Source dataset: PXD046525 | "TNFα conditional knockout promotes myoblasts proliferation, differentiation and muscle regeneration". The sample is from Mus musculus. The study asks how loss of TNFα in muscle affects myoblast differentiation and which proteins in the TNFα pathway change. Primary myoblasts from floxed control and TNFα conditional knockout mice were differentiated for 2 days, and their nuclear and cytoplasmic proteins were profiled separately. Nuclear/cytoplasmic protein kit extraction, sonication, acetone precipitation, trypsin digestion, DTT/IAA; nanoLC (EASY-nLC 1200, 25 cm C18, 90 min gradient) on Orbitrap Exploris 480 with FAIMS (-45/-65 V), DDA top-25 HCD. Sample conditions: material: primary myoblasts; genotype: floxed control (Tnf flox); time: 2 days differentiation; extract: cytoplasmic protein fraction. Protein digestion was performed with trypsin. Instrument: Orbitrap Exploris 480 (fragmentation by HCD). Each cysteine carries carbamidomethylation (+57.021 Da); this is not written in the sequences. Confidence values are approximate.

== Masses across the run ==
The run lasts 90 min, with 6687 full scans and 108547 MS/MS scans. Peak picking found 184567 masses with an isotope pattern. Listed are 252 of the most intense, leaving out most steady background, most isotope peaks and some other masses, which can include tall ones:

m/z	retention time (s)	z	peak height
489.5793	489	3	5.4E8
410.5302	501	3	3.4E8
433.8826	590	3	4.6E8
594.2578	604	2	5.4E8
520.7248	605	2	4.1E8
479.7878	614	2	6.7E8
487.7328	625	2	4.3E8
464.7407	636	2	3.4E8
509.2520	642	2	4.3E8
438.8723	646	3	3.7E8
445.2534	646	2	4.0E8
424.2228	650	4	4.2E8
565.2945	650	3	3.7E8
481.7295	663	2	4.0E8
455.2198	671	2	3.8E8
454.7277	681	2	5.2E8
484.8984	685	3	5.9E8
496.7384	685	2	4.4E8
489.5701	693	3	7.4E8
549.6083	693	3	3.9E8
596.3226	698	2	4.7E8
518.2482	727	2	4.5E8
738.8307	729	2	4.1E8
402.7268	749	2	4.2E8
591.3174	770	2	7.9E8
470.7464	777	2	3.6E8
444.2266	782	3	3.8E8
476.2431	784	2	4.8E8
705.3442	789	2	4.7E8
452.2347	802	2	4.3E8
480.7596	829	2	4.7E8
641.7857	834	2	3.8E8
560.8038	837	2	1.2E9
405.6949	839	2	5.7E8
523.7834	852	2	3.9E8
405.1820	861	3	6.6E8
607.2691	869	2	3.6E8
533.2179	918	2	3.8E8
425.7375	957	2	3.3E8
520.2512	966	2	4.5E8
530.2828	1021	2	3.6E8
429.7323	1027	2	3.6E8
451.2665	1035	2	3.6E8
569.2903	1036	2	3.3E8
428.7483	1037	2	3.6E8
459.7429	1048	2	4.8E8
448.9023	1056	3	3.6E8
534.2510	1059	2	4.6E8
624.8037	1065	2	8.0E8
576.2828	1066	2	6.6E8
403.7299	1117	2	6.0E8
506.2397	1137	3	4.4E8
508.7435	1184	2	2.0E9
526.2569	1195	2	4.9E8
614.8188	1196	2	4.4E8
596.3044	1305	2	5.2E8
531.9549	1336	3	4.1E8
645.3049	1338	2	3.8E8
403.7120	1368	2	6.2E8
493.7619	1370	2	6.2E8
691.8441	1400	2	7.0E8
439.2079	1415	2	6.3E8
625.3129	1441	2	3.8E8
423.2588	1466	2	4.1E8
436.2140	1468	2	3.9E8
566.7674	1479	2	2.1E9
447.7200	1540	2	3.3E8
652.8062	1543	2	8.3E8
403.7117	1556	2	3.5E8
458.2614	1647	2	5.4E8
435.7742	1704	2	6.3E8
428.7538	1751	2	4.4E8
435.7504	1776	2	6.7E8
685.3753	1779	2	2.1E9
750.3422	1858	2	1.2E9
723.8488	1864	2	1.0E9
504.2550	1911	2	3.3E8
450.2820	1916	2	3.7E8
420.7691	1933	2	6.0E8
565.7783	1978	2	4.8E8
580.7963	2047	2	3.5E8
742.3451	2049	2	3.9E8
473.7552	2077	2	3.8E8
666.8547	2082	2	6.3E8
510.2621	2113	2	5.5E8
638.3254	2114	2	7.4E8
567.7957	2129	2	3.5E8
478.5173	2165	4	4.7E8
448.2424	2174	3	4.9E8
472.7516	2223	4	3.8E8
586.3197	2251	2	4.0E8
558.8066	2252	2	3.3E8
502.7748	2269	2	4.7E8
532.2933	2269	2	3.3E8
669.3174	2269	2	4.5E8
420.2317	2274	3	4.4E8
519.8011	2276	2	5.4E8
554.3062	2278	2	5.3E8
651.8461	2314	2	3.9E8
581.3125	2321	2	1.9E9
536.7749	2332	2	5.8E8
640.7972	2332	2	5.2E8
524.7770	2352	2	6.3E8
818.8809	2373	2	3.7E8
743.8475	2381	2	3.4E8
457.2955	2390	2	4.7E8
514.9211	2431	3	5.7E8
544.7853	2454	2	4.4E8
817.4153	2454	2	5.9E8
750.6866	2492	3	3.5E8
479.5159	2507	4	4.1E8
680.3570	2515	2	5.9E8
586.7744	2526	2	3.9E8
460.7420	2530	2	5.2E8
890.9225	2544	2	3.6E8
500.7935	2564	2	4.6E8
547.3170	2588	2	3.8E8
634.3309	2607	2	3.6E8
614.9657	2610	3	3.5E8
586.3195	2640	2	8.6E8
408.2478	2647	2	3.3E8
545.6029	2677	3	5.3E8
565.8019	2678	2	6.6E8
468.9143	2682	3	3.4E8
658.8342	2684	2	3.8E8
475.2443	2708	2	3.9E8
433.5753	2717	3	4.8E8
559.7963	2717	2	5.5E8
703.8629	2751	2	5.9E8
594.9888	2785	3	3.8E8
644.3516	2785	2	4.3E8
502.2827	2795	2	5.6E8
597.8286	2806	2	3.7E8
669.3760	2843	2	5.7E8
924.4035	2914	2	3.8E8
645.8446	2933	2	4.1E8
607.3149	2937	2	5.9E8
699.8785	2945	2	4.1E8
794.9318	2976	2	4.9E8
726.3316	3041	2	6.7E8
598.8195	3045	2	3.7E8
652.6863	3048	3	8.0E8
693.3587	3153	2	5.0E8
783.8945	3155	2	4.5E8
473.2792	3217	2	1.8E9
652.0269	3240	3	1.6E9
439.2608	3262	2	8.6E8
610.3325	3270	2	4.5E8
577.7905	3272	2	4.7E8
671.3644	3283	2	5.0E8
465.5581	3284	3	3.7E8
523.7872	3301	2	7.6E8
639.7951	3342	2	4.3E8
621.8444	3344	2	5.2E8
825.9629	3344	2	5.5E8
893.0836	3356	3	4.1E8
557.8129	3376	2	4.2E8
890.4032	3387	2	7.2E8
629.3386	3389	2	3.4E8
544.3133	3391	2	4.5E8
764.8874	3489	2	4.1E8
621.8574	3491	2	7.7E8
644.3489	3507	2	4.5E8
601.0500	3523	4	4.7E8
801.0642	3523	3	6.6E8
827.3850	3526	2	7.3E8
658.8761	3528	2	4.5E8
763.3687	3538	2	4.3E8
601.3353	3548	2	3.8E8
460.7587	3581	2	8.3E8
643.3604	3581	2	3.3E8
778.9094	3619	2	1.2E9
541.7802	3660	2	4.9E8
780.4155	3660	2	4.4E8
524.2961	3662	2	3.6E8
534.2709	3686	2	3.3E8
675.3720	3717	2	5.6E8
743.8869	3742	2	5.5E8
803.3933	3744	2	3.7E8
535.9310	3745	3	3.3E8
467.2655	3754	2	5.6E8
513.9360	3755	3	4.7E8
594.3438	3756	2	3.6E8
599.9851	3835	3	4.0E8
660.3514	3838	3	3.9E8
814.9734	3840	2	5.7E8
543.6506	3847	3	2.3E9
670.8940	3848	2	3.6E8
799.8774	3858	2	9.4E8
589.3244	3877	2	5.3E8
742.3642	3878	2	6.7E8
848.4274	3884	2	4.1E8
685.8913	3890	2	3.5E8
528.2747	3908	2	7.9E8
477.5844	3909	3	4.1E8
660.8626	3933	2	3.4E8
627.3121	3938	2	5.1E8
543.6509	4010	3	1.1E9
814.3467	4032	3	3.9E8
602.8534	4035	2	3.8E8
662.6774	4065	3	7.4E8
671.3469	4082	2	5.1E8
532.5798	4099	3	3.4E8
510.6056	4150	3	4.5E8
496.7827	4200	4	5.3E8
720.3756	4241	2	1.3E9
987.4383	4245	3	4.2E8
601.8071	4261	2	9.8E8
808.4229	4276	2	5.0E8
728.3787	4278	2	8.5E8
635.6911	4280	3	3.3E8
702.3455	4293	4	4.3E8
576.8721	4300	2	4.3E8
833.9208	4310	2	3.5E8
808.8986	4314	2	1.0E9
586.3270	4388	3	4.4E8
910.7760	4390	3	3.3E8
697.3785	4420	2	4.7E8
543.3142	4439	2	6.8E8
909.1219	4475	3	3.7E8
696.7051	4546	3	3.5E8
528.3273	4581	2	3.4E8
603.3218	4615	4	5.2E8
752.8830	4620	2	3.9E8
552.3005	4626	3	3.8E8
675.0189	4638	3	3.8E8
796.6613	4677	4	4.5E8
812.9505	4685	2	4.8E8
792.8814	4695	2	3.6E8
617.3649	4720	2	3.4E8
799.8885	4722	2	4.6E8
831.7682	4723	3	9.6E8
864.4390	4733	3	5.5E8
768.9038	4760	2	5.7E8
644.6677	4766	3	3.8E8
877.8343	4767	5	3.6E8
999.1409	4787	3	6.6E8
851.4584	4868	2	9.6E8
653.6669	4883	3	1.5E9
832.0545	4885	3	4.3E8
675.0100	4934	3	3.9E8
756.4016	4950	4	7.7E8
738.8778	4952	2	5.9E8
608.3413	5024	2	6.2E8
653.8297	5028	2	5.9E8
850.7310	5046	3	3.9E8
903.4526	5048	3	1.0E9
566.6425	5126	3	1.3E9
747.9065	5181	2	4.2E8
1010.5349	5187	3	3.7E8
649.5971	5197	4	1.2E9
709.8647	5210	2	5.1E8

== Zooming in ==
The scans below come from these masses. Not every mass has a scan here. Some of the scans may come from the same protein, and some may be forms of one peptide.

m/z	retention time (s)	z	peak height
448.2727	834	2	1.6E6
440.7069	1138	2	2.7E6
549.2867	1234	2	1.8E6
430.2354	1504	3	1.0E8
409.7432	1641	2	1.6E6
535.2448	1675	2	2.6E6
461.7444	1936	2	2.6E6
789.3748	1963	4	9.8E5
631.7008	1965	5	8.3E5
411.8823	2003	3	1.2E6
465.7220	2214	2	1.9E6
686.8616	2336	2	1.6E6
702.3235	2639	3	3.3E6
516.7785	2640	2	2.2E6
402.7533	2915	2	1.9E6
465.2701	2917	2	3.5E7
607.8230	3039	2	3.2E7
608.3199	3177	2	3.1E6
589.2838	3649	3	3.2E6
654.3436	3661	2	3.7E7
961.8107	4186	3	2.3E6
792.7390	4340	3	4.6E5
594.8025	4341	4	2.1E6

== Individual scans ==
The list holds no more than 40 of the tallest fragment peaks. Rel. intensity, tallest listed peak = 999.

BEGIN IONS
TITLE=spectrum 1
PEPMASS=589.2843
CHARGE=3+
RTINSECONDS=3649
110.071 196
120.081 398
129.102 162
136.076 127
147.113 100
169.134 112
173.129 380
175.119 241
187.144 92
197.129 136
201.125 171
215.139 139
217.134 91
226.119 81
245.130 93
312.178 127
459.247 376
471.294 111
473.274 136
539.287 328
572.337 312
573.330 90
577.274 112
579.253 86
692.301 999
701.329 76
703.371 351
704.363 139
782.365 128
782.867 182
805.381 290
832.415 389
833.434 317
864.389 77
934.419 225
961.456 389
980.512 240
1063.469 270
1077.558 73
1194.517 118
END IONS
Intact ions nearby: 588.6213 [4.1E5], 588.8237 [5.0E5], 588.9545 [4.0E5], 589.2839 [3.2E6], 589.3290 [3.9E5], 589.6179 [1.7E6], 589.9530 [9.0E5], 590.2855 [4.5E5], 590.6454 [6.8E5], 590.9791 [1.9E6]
Peak identities:
175.119 y1
312.178 y2
459.247 y3
572.337 y4
703.371 y5
832.415 y6
961.456 y7
577.274 b4
692.301 b5
805.381 b6
934.419 b7
1063.469 b8
1194.517 b9
245.130 int MI
110.071 immonium H
120.081 immonium F
136.076 immonium Y
Leading candidate: REYQDIEEMIFHR
Reliability: 99%
Source protein: Amine oxidase [copper-containing] 3 (Aoc3, O70423)

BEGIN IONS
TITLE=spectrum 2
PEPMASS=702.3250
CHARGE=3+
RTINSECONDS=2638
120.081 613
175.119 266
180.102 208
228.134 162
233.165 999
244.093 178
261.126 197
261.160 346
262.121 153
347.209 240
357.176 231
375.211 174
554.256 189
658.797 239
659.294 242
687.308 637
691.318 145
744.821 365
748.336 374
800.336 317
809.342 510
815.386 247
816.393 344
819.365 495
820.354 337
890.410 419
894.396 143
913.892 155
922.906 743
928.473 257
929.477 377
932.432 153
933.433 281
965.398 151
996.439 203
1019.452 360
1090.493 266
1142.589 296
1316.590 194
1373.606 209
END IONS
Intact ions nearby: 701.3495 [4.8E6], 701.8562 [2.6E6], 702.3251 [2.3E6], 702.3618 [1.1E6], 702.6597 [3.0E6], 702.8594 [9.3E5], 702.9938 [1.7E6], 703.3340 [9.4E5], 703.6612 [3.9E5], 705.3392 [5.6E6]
Peak identities:
175.119 y1
554.256 y4
691.318 y5
748.336 y6
890.410 y8
1019.452 y9
1090.493 y10
1316.590 y12
658.797 y12++
1373.606 y13
687.308 y13++
744.821 y14++
809.342 y15++
894.396 y17++
922.906 y18++
996.439 y19++
261.160 b2
800.336 y15-H2O++
913.892 y18-H2O++
233.165 a2
228.134 int GGI
262.121 int FGG
357.176 int GGIE
120.081 immonium F
659.294 y12++ M+1
Leading candidate: IFGGIEDGPEAEAAGHTYDR
Reliability: 99%
Source protein: GTP-binding protein RAD (Rrad, O88667)

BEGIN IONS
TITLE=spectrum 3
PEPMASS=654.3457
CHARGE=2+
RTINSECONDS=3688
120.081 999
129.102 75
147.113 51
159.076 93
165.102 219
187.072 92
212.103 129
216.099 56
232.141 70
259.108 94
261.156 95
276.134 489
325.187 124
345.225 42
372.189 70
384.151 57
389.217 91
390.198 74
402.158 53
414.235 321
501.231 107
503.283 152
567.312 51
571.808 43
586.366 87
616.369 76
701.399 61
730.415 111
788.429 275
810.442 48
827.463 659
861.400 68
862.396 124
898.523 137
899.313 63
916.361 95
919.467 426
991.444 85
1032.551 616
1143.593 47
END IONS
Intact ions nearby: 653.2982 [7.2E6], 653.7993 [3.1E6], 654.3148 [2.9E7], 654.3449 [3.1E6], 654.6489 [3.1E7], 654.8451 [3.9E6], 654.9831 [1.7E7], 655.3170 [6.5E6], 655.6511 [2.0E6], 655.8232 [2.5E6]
Peak identities:
232.141 y2
345.225 y3
586.366 y5
701.399 y6
788.429 y7
919.467 y8
1032.551 y9
276.134 b2
389.217 b3
1143.593 y10-NH3
571.808 y10-H2O++
259.108 b2-NH3
372.189 b3-NH3
120.081 immonium F
Leading candidate: FQIMSDQIIGR
Reliability: 99%
Source protein: Heat shock factor-binding protein 1 (Hsbp1, Q9CQZ1)
Probably co-isolated: DATNVGDEGGFAPNILENK (3+, m/z 654.31): y1 147.113, b2 187.072, y2 261.156, y3 390.198, b5 501.231, y4 503.283, y5 616.369, y6 730.415, y7 827.463, b10 916.361

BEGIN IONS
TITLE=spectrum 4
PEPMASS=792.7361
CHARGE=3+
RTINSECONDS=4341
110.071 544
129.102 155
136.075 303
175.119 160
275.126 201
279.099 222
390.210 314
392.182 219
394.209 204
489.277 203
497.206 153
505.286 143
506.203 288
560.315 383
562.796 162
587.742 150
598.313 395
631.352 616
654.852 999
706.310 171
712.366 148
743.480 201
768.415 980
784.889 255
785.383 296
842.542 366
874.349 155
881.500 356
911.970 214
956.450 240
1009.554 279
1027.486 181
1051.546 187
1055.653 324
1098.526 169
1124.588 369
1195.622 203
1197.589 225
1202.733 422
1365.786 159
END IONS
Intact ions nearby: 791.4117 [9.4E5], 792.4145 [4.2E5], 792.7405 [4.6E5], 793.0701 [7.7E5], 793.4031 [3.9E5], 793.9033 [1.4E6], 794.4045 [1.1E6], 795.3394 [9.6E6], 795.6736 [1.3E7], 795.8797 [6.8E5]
Peak identities:
175.119 y1
743.480 y7
842.542 y8
1055.653 y11
1202.733 y12
1365.786 y13
1051.546 y19++
275.126 b2
874.349 b7
506.203 b8++
587.742 b9++
497.206 b8-H2O++
110.071 immonium H
136.075 immonium Y
Leading candidate: HHSDFYSHYFGGVVGTVLVVR
Reliability: 90%
Source protein: Amine oxidase [copper-containing] 3 (Aoc3, O70423)

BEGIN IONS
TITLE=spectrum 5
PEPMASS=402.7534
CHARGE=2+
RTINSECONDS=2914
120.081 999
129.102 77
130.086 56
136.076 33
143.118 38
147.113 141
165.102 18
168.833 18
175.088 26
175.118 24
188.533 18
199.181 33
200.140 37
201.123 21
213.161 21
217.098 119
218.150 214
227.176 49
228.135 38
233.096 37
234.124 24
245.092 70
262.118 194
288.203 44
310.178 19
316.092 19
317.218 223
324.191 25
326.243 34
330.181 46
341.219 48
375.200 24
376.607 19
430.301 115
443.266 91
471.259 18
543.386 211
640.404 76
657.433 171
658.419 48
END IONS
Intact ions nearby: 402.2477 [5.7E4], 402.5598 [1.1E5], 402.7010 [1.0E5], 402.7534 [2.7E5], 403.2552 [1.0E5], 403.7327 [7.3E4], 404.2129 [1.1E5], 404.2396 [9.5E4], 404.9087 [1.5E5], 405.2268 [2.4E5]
Peak identities:
147.113 y1
218.150 y2
317.218 y3
430.301 y4
543.386 y5
657.433 y6
262.118 b2
375.200 b3
129.102 y1-H2O
130.086 y1-NH3
200.140 y2-H2O
201.123 y2-NH3
640.404 y6-NH3
245.092 b2-NH3
471.259 b4-NH3
234.124 a2
199.181 int LI-CO
213.161 int IV
227.176 int LI
228.135 int NL
326.243 int LIV
341.219 int NLI
120.081 immonium F
Leading candidate: FNLIVAK
Reliability: 99%
Source protein: Carnitine O-palmitoyltransferase 2, mitochondrial (Cpt2, P52825)

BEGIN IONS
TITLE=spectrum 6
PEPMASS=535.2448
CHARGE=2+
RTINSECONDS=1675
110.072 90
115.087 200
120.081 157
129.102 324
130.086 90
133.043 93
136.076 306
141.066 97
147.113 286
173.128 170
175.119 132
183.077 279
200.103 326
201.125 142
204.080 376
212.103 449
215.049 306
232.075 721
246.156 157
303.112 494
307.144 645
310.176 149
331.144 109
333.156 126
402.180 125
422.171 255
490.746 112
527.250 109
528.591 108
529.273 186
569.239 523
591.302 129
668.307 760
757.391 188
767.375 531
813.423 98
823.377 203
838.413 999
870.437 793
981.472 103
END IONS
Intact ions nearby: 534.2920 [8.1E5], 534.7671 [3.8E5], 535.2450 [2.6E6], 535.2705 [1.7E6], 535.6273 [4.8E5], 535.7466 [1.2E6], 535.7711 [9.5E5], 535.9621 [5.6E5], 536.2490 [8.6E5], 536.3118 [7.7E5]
Peak identities:
147.113 y1
307.144 y2
422.171 y3
569.239 y4
668.307 y5
767.375 y6
838.413 y7
232.075 b2
303.112 b3
402.180 b4
129.102 y1-H2O
130.086 y1-NH3
204.080 a2
331.144 int CAV
120.081 immonium F
133.043 immonium C(cam)
Leading candidate: ACAVVFDCK
Reliability: 99%
Source protein: GTP-binding protein RAD (Rrad, O88667) (or a close relative)

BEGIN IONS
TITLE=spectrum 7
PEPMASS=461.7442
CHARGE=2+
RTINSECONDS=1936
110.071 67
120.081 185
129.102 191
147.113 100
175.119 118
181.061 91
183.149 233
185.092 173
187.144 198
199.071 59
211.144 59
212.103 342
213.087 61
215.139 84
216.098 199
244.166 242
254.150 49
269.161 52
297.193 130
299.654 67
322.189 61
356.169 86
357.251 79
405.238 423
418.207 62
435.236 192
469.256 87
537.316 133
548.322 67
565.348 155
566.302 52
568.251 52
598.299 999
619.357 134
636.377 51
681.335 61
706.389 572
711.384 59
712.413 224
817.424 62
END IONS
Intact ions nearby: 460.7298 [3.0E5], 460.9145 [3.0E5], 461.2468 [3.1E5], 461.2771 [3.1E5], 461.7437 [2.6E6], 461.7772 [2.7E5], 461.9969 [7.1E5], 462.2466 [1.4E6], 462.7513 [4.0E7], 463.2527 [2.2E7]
Peak identities:
175.119 y1
598.299 y4
299.654 y4++
711.384 y5
212.103 b3
Leading candidate: GGPLPYYR
Reliability: 40%
Source protein: Amine oxidase [copper-containing] 3 (Aoc3, O70423) (or a close relative), if the peptide is right

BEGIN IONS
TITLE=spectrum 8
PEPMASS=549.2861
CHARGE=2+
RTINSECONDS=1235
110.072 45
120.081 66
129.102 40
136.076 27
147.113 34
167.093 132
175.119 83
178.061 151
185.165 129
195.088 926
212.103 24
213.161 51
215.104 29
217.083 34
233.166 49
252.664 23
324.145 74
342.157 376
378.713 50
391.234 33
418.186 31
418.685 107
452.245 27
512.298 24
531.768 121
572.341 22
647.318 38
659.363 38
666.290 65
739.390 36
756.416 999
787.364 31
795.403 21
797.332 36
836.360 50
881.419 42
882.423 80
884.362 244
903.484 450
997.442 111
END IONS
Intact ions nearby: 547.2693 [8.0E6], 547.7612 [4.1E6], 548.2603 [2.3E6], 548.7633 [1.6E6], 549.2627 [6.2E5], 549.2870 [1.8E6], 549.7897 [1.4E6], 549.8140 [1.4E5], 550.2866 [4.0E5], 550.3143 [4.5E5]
Peak identities:
175.119 y1
512.298 y4
659.363 y5
756.416 y6
378.713 y6++
903.484 y7
452.245 y7++
195.088 b2
342.157 b3
739.390 y6-NH3
324.145 b3-H2O
167.093 a2
110.072 immonium H
120.081 immonium F
Leading candidate: GHFPFTHVR
Reliability: 99%
Source protein: Adapter molecule crk (Crk, Q64010)
Probably co-isolated: VLSMTETCR (2+, m/z 548.76): b2 213.161, y5 666.290, y6 797.332, y7 884.362, y8 997.442

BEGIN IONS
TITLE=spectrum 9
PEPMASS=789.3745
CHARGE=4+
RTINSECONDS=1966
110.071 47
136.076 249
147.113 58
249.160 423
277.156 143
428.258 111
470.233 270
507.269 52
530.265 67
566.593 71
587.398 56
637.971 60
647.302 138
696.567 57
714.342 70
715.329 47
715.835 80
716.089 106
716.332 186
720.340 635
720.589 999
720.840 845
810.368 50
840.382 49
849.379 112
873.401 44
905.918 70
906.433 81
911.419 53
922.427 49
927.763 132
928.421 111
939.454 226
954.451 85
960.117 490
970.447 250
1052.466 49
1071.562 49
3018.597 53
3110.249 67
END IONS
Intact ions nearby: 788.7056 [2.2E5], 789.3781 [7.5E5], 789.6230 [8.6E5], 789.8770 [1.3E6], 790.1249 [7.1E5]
Peak identities:
147.113 y1
714.342 y6
939.454 y8
470.233 y8++
810.368 y14++
927.763 y24+++
960.117 y25+++
720.340 y25++++
277.156 b2
922.427 y8-NH3
249.160 a2
110.071 immonium H
136.076 immonium Y
720.589 y25++++ M+1
720.840 y25++++ M+2
Leading candidate: YLPPQTVDHINQEHEGDLEPQTHDVDK
Reliability: 90%
Source protein: Brefeldin A-inhibited guanine nucleotide-exchange protein 1 (Arfgef1, G3X9K3)

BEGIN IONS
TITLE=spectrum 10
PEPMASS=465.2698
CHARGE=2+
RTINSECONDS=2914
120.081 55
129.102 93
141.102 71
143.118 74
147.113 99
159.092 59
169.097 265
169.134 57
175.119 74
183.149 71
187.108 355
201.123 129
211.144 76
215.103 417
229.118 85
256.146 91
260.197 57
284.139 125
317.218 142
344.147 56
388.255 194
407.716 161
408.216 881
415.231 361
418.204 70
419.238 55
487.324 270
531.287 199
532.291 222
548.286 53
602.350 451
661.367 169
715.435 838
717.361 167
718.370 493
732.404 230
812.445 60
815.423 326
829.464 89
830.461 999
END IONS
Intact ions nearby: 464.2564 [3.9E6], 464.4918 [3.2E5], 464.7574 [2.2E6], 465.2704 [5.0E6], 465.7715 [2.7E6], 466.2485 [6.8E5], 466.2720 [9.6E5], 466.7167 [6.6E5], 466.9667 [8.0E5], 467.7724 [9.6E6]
Peak identities:
147.113 y1
260.197 y2
317.218 y3
388.255 y4
487.324 y5
602.350 y6
715.435 y7
830.461 y8
215.103 b2
129.102 y1-H2O
812.445 y8-H2O
187.108 a2
201.123 int DL-CO
229.118 int DL
344.147 int DLD
Leading candidate: VDLDVAGLK
Reliability: 99%
Source protein: Amine oxidase [copper-containing] 3 (Aoc3, O70423)

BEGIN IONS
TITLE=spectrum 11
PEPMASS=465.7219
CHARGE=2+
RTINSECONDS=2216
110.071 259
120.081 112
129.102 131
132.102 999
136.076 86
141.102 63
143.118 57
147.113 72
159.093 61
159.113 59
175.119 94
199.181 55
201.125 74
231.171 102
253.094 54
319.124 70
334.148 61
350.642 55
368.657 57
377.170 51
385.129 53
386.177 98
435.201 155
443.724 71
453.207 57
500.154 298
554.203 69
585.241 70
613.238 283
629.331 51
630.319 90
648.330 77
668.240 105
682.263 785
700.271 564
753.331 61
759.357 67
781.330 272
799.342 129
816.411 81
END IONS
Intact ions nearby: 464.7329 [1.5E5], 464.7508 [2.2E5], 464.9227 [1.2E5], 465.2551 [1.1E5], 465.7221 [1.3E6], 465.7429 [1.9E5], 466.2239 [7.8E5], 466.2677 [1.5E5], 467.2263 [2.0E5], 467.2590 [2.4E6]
Peak identities:
132.102 y1
231.171 y2
385.129 b3
500.154 b4
613.238 b5
700.271 b6
350.642 b6++
799.342 b7
682.263 b6-H2O
781.330 b7-H2O
201.125 int LS
253.094 int HD
453.207 int HDLS
110.071 immonium H
Leading candidate: SCHDLSVL
Reliability: 99%
Source protein: GTP-binding protein RAD (Rrad, O88667) (or a close relative)

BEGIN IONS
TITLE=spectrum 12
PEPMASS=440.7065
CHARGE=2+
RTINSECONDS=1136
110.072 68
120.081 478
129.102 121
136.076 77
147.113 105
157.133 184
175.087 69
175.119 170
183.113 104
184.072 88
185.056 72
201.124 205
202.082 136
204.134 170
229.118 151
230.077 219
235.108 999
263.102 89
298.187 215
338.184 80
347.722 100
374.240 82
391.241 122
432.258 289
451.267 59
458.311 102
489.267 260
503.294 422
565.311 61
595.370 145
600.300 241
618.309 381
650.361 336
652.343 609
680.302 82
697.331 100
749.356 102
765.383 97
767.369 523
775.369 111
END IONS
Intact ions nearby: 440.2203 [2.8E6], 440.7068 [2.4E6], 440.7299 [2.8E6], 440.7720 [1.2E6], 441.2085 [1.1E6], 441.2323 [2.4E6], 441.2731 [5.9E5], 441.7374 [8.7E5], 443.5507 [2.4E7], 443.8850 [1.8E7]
Peak identities:
147.113 y1
204.134 y2
374.240 y4
489.267 y5
618.309 y6
765.383 y7
263.102 b2
129.102 y1-H2O
600.300 y6-H2O
235.108 a2
120.081 immonium F
Leading candidate: DFEDGIGK
Reliability: 99%
Source protein: Carnitine O-palmitoyltransferase 2, mitochondrial (Cpt2, P52825) (or a close relative)

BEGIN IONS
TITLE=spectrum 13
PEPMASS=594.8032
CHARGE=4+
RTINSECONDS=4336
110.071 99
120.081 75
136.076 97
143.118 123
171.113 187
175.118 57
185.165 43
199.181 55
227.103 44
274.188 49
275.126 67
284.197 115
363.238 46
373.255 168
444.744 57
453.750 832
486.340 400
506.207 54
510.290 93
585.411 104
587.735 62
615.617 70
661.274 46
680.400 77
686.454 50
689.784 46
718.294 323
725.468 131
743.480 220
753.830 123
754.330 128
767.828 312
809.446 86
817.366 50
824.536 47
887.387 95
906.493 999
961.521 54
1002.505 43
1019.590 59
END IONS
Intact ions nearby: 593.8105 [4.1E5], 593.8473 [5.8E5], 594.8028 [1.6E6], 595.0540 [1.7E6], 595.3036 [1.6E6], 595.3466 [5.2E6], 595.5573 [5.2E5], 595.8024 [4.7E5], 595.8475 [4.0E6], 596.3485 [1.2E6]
The same neutral mass as scan 4, at another charge and at about the same time. Shared peaks include scan 4's b2, b8++, b9++, y1 and y7.
Peak identities:
175.118 y1
274.188 y2
373.255 y3
486.340 y4
585.411 y5
686.454 y6
743.480 y7
275.126 b2
506.207 b8++
587.735 b9++
661.274 b10++
689.784 b11++
718.294 b12++
767.828 b13++
817.366 b14++
725.468 y7-H2O
363.238 y7-H2O++
824.536 y8-H2O
887.387 b16-H2O++
110.071 immonium H
120.081 immonium F
136.076 immonium Y
Leading candidate: HHSDFYSHYFGGVVGTVLVVR
Reliability: 99%
Source protein: Amine oxidase [copper-containing] 3 (Aoc3, O70423)
Probably co-isolated: GIIPETATLFK (2+, m/z 595.35): b2 171.113, b3 284.197, b5 510.290, y6 680.400, y8 906.493

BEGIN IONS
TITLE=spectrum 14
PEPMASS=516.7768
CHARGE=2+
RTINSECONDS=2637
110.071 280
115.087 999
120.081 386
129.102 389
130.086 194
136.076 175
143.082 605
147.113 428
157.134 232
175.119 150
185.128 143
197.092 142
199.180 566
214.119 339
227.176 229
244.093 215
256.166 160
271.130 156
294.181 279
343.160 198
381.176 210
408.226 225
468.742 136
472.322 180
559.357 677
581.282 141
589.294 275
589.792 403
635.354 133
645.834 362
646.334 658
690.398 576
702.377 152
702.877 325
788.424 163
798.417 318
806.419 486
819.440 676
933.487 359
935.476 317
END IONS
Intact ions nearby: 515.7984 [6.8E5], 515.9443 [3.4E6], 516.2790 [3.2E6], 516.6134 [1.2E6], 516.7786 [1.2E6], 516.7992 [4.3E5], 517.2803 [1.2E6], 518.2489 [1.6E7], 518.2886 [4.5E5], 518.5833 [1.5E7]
Peak identities:
175.119 y1
472.322 y4
559.357 y5
690.398 y6
819.440 y7
933.487 y8
214.119 b2
343.160 b3
197.092 b2-NH3
Leading candidate: VNEMSAILR
Reliability: 90%
Source protein: BLOC-1-related complex subunit 5 (Borcs5, Q9D920)
Probably co-isolated: AALLNQHYQVNFK (3+, m/z 515.94): b2 143.082, y1 147.113, b3 256.166, y2 294.181, y3 408.226, y5 635.354, y6 798.417, y7 935.476

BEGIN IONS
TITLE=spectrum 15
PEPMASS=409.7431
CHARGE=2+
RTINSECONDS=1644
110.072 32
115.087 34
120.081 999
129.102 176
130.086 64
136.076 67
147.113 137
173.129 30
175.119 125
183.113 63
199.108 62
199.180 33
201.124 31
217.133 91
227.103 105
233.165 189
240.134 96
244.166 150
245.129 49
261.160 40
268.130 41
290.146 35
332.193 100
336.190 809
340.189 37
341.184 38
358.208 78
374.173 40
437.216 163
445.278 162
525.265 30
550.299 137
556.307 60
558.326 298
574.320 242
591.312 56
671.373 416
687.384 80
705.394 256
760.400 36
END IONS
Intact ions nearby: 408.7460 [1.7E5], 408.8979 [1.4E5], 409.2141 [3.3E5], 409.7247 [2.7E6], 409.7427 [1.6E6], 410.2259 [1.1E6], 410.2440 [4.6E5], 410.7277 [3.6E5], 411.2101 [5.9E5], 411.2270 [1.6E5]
Peak identities:
147.113 y1
244.166 y2
358.208 y3
558.326 y5
705.394 y6
261.160 b2
129.102 y1-H2O
130.086 y1-NH3
341.184 y3-NH3
687.384 y6-H2O
233.165 a2
173.129 int TV-CO
183.113 int TV-H2O
201.124 int TV
120.081 immonium F
Leading candidate: IFTVNPK
Reliability: 98%
Source protein: Phosphatidate phosphatase LPIN1 (Lpin1, Q91ZP3) (or a close relative)

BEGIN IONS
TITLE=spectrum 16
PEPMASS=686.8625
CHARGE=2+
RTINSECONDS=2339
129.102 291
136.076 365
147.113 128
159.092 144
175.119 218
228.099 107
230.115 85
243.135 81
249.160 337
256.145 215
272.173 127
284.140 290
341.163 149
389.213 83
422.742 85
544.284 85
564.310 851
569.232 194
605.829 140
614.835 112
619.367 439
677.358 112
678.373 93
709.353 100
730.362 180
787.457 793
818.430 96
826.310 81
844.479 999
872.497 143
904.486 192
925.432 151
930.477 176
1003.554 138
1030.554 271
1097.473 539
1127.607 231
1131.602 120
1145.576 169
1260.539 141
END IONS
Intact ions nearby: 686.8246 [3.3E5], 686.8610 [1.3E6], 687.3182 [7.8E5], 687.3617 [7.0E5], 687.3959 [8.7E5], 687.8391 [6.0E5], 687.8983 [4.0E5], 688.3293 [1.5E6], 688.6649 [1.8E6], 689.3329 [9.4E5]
Peak identities:
175.119 y1
619.367 y5
787.457 y7
844.479 y8
422.742 y8++
1030.554 y9
1127.607 y10
564.310 y10++
614.835 y11++
605.829 y11-H2O++
228.099 b3-H2O
256.145 int PW-CO
284.140 int PW
341.163 int PWG
159.092 immonium W
Leading candidate: GSTPWGPAPPLHR
Reliability: 99%
Source protein: GTP-binding protein RAD (Rrad, O88667)
Probably co-isolated: LYGDTDYLEER (2+, m/z 687.32): y5 709.353, y7 925.432, y9 1097.473, y10 1260.539

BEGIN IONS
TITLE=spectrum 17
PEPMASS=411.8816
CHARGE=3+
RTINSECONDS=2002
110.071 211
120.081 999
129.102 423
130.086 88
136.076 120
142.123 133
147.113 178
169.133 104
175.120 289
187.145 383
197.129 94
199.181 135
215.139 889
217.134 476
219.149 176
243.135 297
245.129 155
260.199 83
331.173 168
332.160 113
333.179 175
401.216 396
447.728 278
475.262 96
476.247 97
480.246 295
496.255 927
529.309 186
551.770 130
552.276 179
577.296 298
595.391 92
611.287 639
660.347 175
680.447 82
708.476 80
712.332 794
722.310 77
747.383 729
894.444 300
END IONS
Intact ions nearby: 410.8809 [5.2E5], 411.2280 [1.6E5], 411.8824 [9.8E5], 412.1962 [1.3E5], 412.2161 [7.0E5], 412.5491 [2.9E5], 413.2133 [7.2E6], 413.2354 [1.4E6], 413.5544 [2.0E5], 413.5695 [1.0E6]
Peak identities:
175.120 y1
401.216 y3
529.309 y4
660.347 y5
747.383 y6
894.444 y7
447.728 y7++
496.255 y8++
331.173 y8+++
243.135 b2
551.770 y9-H2O++
215.139 a2
217.134 int PF-CO
245.129 int PF
332.160 int PFS
120.081 immonium F
552.276 y9-H2O++ M+1
Leading candidate: LEPFSMKPER
Reliability: 99%
Source protein: BLOC-1-related complex subunit 5 (Borcs5, Q9D920)

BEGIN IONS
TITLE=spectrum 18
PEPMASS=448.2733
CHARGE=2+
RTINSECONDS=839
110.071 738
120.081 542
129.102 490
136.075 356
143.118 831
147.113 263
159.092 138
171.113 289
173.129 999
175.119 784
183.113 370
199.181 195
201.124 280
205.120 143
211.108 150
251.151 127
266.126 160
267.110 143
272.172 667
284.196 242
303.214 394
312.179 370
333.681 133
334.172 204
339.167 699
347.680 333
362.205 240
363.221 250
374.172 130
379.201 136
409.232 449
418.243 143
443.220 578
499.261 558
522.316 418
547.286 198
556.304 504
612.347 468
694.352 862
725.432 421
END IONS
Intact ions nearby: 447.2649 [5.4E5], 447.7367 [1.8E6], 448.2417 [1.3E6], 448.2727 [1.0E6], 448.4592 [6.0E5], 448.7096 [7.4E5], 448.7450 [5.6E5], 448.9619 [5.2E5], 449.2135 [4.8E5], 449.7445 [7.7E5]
Peak identities:
147.113 y1
362.205 y3
499.261 y4
612.347 y5
725.432 y6
363.221 y6++
171.113 b2
284.196 b3
129.102 y1-H2O
143.118 a2
110.071 immonium H
Leading candidate: GLLIHQSK
Reliability: 98%
Source protein: Phosphatidate phosphatase LPIN1 (Lpin1, Q91ZP3)

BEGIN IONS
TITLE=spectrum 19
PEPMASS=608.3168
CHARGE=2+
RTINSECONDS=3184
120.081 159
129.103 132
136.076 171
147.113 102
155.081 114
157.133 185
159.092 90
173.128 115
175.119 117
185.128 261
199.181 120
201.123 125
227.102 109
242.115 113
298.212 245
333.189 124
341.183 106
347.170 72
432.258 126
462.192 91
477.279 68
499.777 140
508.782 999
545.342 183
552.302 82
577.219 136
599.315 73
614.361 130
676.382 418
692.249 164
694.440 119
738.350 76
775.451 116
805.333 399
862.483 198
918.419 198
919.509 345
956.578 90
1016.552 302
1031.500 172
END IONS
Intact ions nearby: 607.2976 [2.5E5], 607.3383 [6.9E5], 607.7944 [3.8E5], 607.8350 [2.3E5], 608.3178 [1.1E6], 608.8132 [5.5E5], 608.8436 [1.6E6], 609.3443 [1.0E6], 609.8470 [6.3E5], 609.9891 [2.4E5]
Peak identities:
175.119 y1
347.170 y3
462.192 y4
577.219 y5
692.249 y6
805.333 y7
918.419 y8
1031.500 y9
185.128 b2
298.212 b3
157.133 a2
599.315 precursor-H2O++
Leading candidate: AILILDN[+0.9840]DGDR
Reliability: 99%
Source protein: Coatomer subunit zeta-1 (Copz1, P61924)

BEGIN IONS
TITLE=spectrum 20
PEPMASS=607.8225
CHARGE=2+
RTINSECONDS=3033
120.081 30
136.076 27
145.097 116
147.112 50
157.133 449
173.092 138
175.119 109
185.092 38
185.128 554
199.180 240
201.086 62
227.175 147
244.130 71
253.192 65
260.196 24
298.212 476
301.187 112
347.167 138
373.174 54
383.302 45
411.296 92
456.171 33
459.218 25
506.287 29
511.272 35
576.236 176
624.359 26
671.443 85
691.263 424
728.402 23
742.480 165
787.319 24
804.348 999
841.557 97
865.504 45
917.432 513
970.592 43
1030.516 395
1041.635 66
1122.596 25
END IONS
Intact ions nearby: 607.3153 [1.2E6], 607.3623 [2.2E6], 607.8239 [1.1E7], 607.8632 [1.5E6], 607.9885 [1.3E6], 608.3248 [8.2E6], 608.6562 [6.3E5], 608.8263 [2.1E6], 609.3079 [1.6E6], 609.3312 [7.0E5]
Against scan 19, the neutral mass is about 0.99 Da lighter. Recurring here: that scan's b2, b3, y1 and y3. Shifted by that mass: that scan's y5 to 576.236, y6 to 691.263, y7 to 804.348, y8 to 917.432, y9 to 1030.516.
Peak identities:
175.119 y1
347.167 y3
576.236 y5
691.263 y6
804.348 y7
917.432 y8
459.218 y8++
1030.516 y9
185.128 b2
298.212 b3
411.296 b4
787.319 y7-NH3
157.133 a2
383.302 a4
199.180 int IL-CO
227.175 int IL
Leading candidate: AILILDNDGDR
Reliability: 99%
Source protein: Coatomer subunit zeta-1 (Copz1, P61924)
Probably co-isolated: TAAEVAGQLIIK (2+, m/z 607.36): y1 147.112, b2 173.092, b3 244.130, y2 260.196, b4 373.174, y6 671.443, y7 742.480, y9 970.592, y10 1041.635

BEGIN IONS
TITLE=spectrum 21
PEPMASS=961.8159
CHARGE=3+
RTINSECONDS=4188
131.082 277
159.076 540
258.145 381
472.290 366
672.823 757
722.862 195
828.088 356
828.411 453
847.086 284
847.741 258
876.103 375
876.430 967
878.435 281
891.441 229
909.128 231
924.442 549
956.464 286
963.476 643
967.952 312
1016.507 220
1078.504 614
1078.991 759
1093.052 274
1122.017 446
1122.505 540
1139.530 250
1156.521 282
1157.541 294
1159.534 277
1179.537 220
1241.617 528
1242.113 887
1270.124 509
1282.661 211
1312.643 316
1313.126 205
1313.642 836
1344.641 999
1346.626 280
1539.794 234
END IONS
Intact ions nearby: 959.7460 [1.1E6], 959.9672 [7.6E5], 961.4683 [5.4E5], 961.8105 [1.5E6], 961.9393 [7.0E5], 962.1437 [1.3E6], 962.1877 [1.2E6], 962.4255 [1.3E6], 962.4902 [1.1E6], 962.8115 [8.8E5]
Peak identities:
472.290 y4
878.435 y7
1344.641 y11
672.823 y11++
1093.052 y18++
1241.617 y21++
1270.124 y22++
1313.642 y23++
876.103 y23+++
159.076 b2
258.145 b3
1539.794 b15
1346.626 b25-NH3++
131.082 a2
876.430 y23+++ M+1
1242.113 y21++ M+1
Leading candidate: SAVSGPAEYLQHSIVPTMHYQDSLPR
Reliability: 90%
Source protein: Carnitine O-palmitoyltransferase 2, mitochondrial (Cpt2, P52825)

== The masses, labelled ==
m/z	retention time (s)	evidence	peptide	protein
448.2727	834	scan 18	GLLIHQSK	Lpin1
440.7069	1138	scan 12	DFEDGIGK	Cpt2 (or a close relative)
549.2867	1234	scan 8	GHFPFTHVR	Crk
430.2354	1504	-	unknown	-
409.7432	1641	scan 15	IFTVNPK	Lpin1 (or a close relative)
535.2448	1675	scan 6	ACAVVFDCK	Rrad (or a close relative)
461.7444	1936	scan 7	GGPLPYYR (only a guess)	Aoc3 (or a close relative), if the peptide is right
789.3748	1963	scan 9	YLPPQTVDHINQEHEGDLEPQTHDVDK	Arfgef1
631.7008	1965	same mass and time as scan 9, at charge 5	YLPPQTVDHINQEHEGDLEPQTHDVDK	Arfgef1
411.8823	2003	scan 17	LEPFSMKPER	Borcs5
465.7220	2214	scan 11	SCHDLSVL	Rrad (or a close relative)
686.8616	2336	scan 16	GSTPWGPAPPLHR	Rrad
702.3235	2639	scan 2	IFGGIEDGPEAEAAGHTYDR	Rrad
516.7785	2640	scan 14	VNEMSAILR	Borcs5
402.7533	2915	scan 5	FNLIVAK	Cpt2
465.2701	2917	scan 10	VDLDVAGLK	Aoc3
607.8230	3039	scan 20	AILILDNDGDR	Copz1
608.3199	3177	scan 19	AILILDN[+0.9840]DGDR	Copz1
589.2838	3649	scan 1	REYQDIEEMIFHR	Aoc3
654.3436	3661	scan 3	FQIMSDQIIGR	Hsbp1
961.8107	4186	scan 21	SAVSGPAEYLQHSIVPTMHYQDSLPR	Cpt2
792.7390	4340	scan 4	HHSDFYSHYFGGVVGTVLVVR	Aoc3
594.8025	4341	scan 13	HHSDFYSHYFGGVVGTVLVVR	Aoc3

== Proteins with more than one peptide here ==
- Scans 1, 4, 10 and 13: 3 peptides of Amine oxidase [copper-containing] 3 (Aoc3, O70423). These scans cover residues 174-186, 443-463 and 528-536 of its 765 residues. Scan 7 may belong here too.
- Scans 2, 6, 11 and 16: 4 peptides of GTP-binding protein RAD (Rrad, O88667). These scans cover residues 25-37, 110-129, 220-228 and 301-308 of its 308 residues. 2 of the peptides could also come from a close relative.
- Scans 5, 12 and 21: 3 peptides of Carnitine O-palmitoyltransferase 2, mitochondrial (Cpt2, P52825). These scans cover residues 26-51, 86-93 and 356-362 of its 658 residues. 1 of the peptides could also come from a close relative.
- Scans 14 and 17: 2 peptides of BLOC-1-related complex subunit 5 (Borcs5, Q9D920). These scans cover residues 149-157 and 183-192 of its 195 residues.
- Scans 15 and 18: 2 peptides of Phosphatidate phosphatase LPIN1 (Lpin1, Q91ZP3). These scans cover residues 362-369 and 852-858 of its 924 residues. 1 of the peptides could also come from a close relative.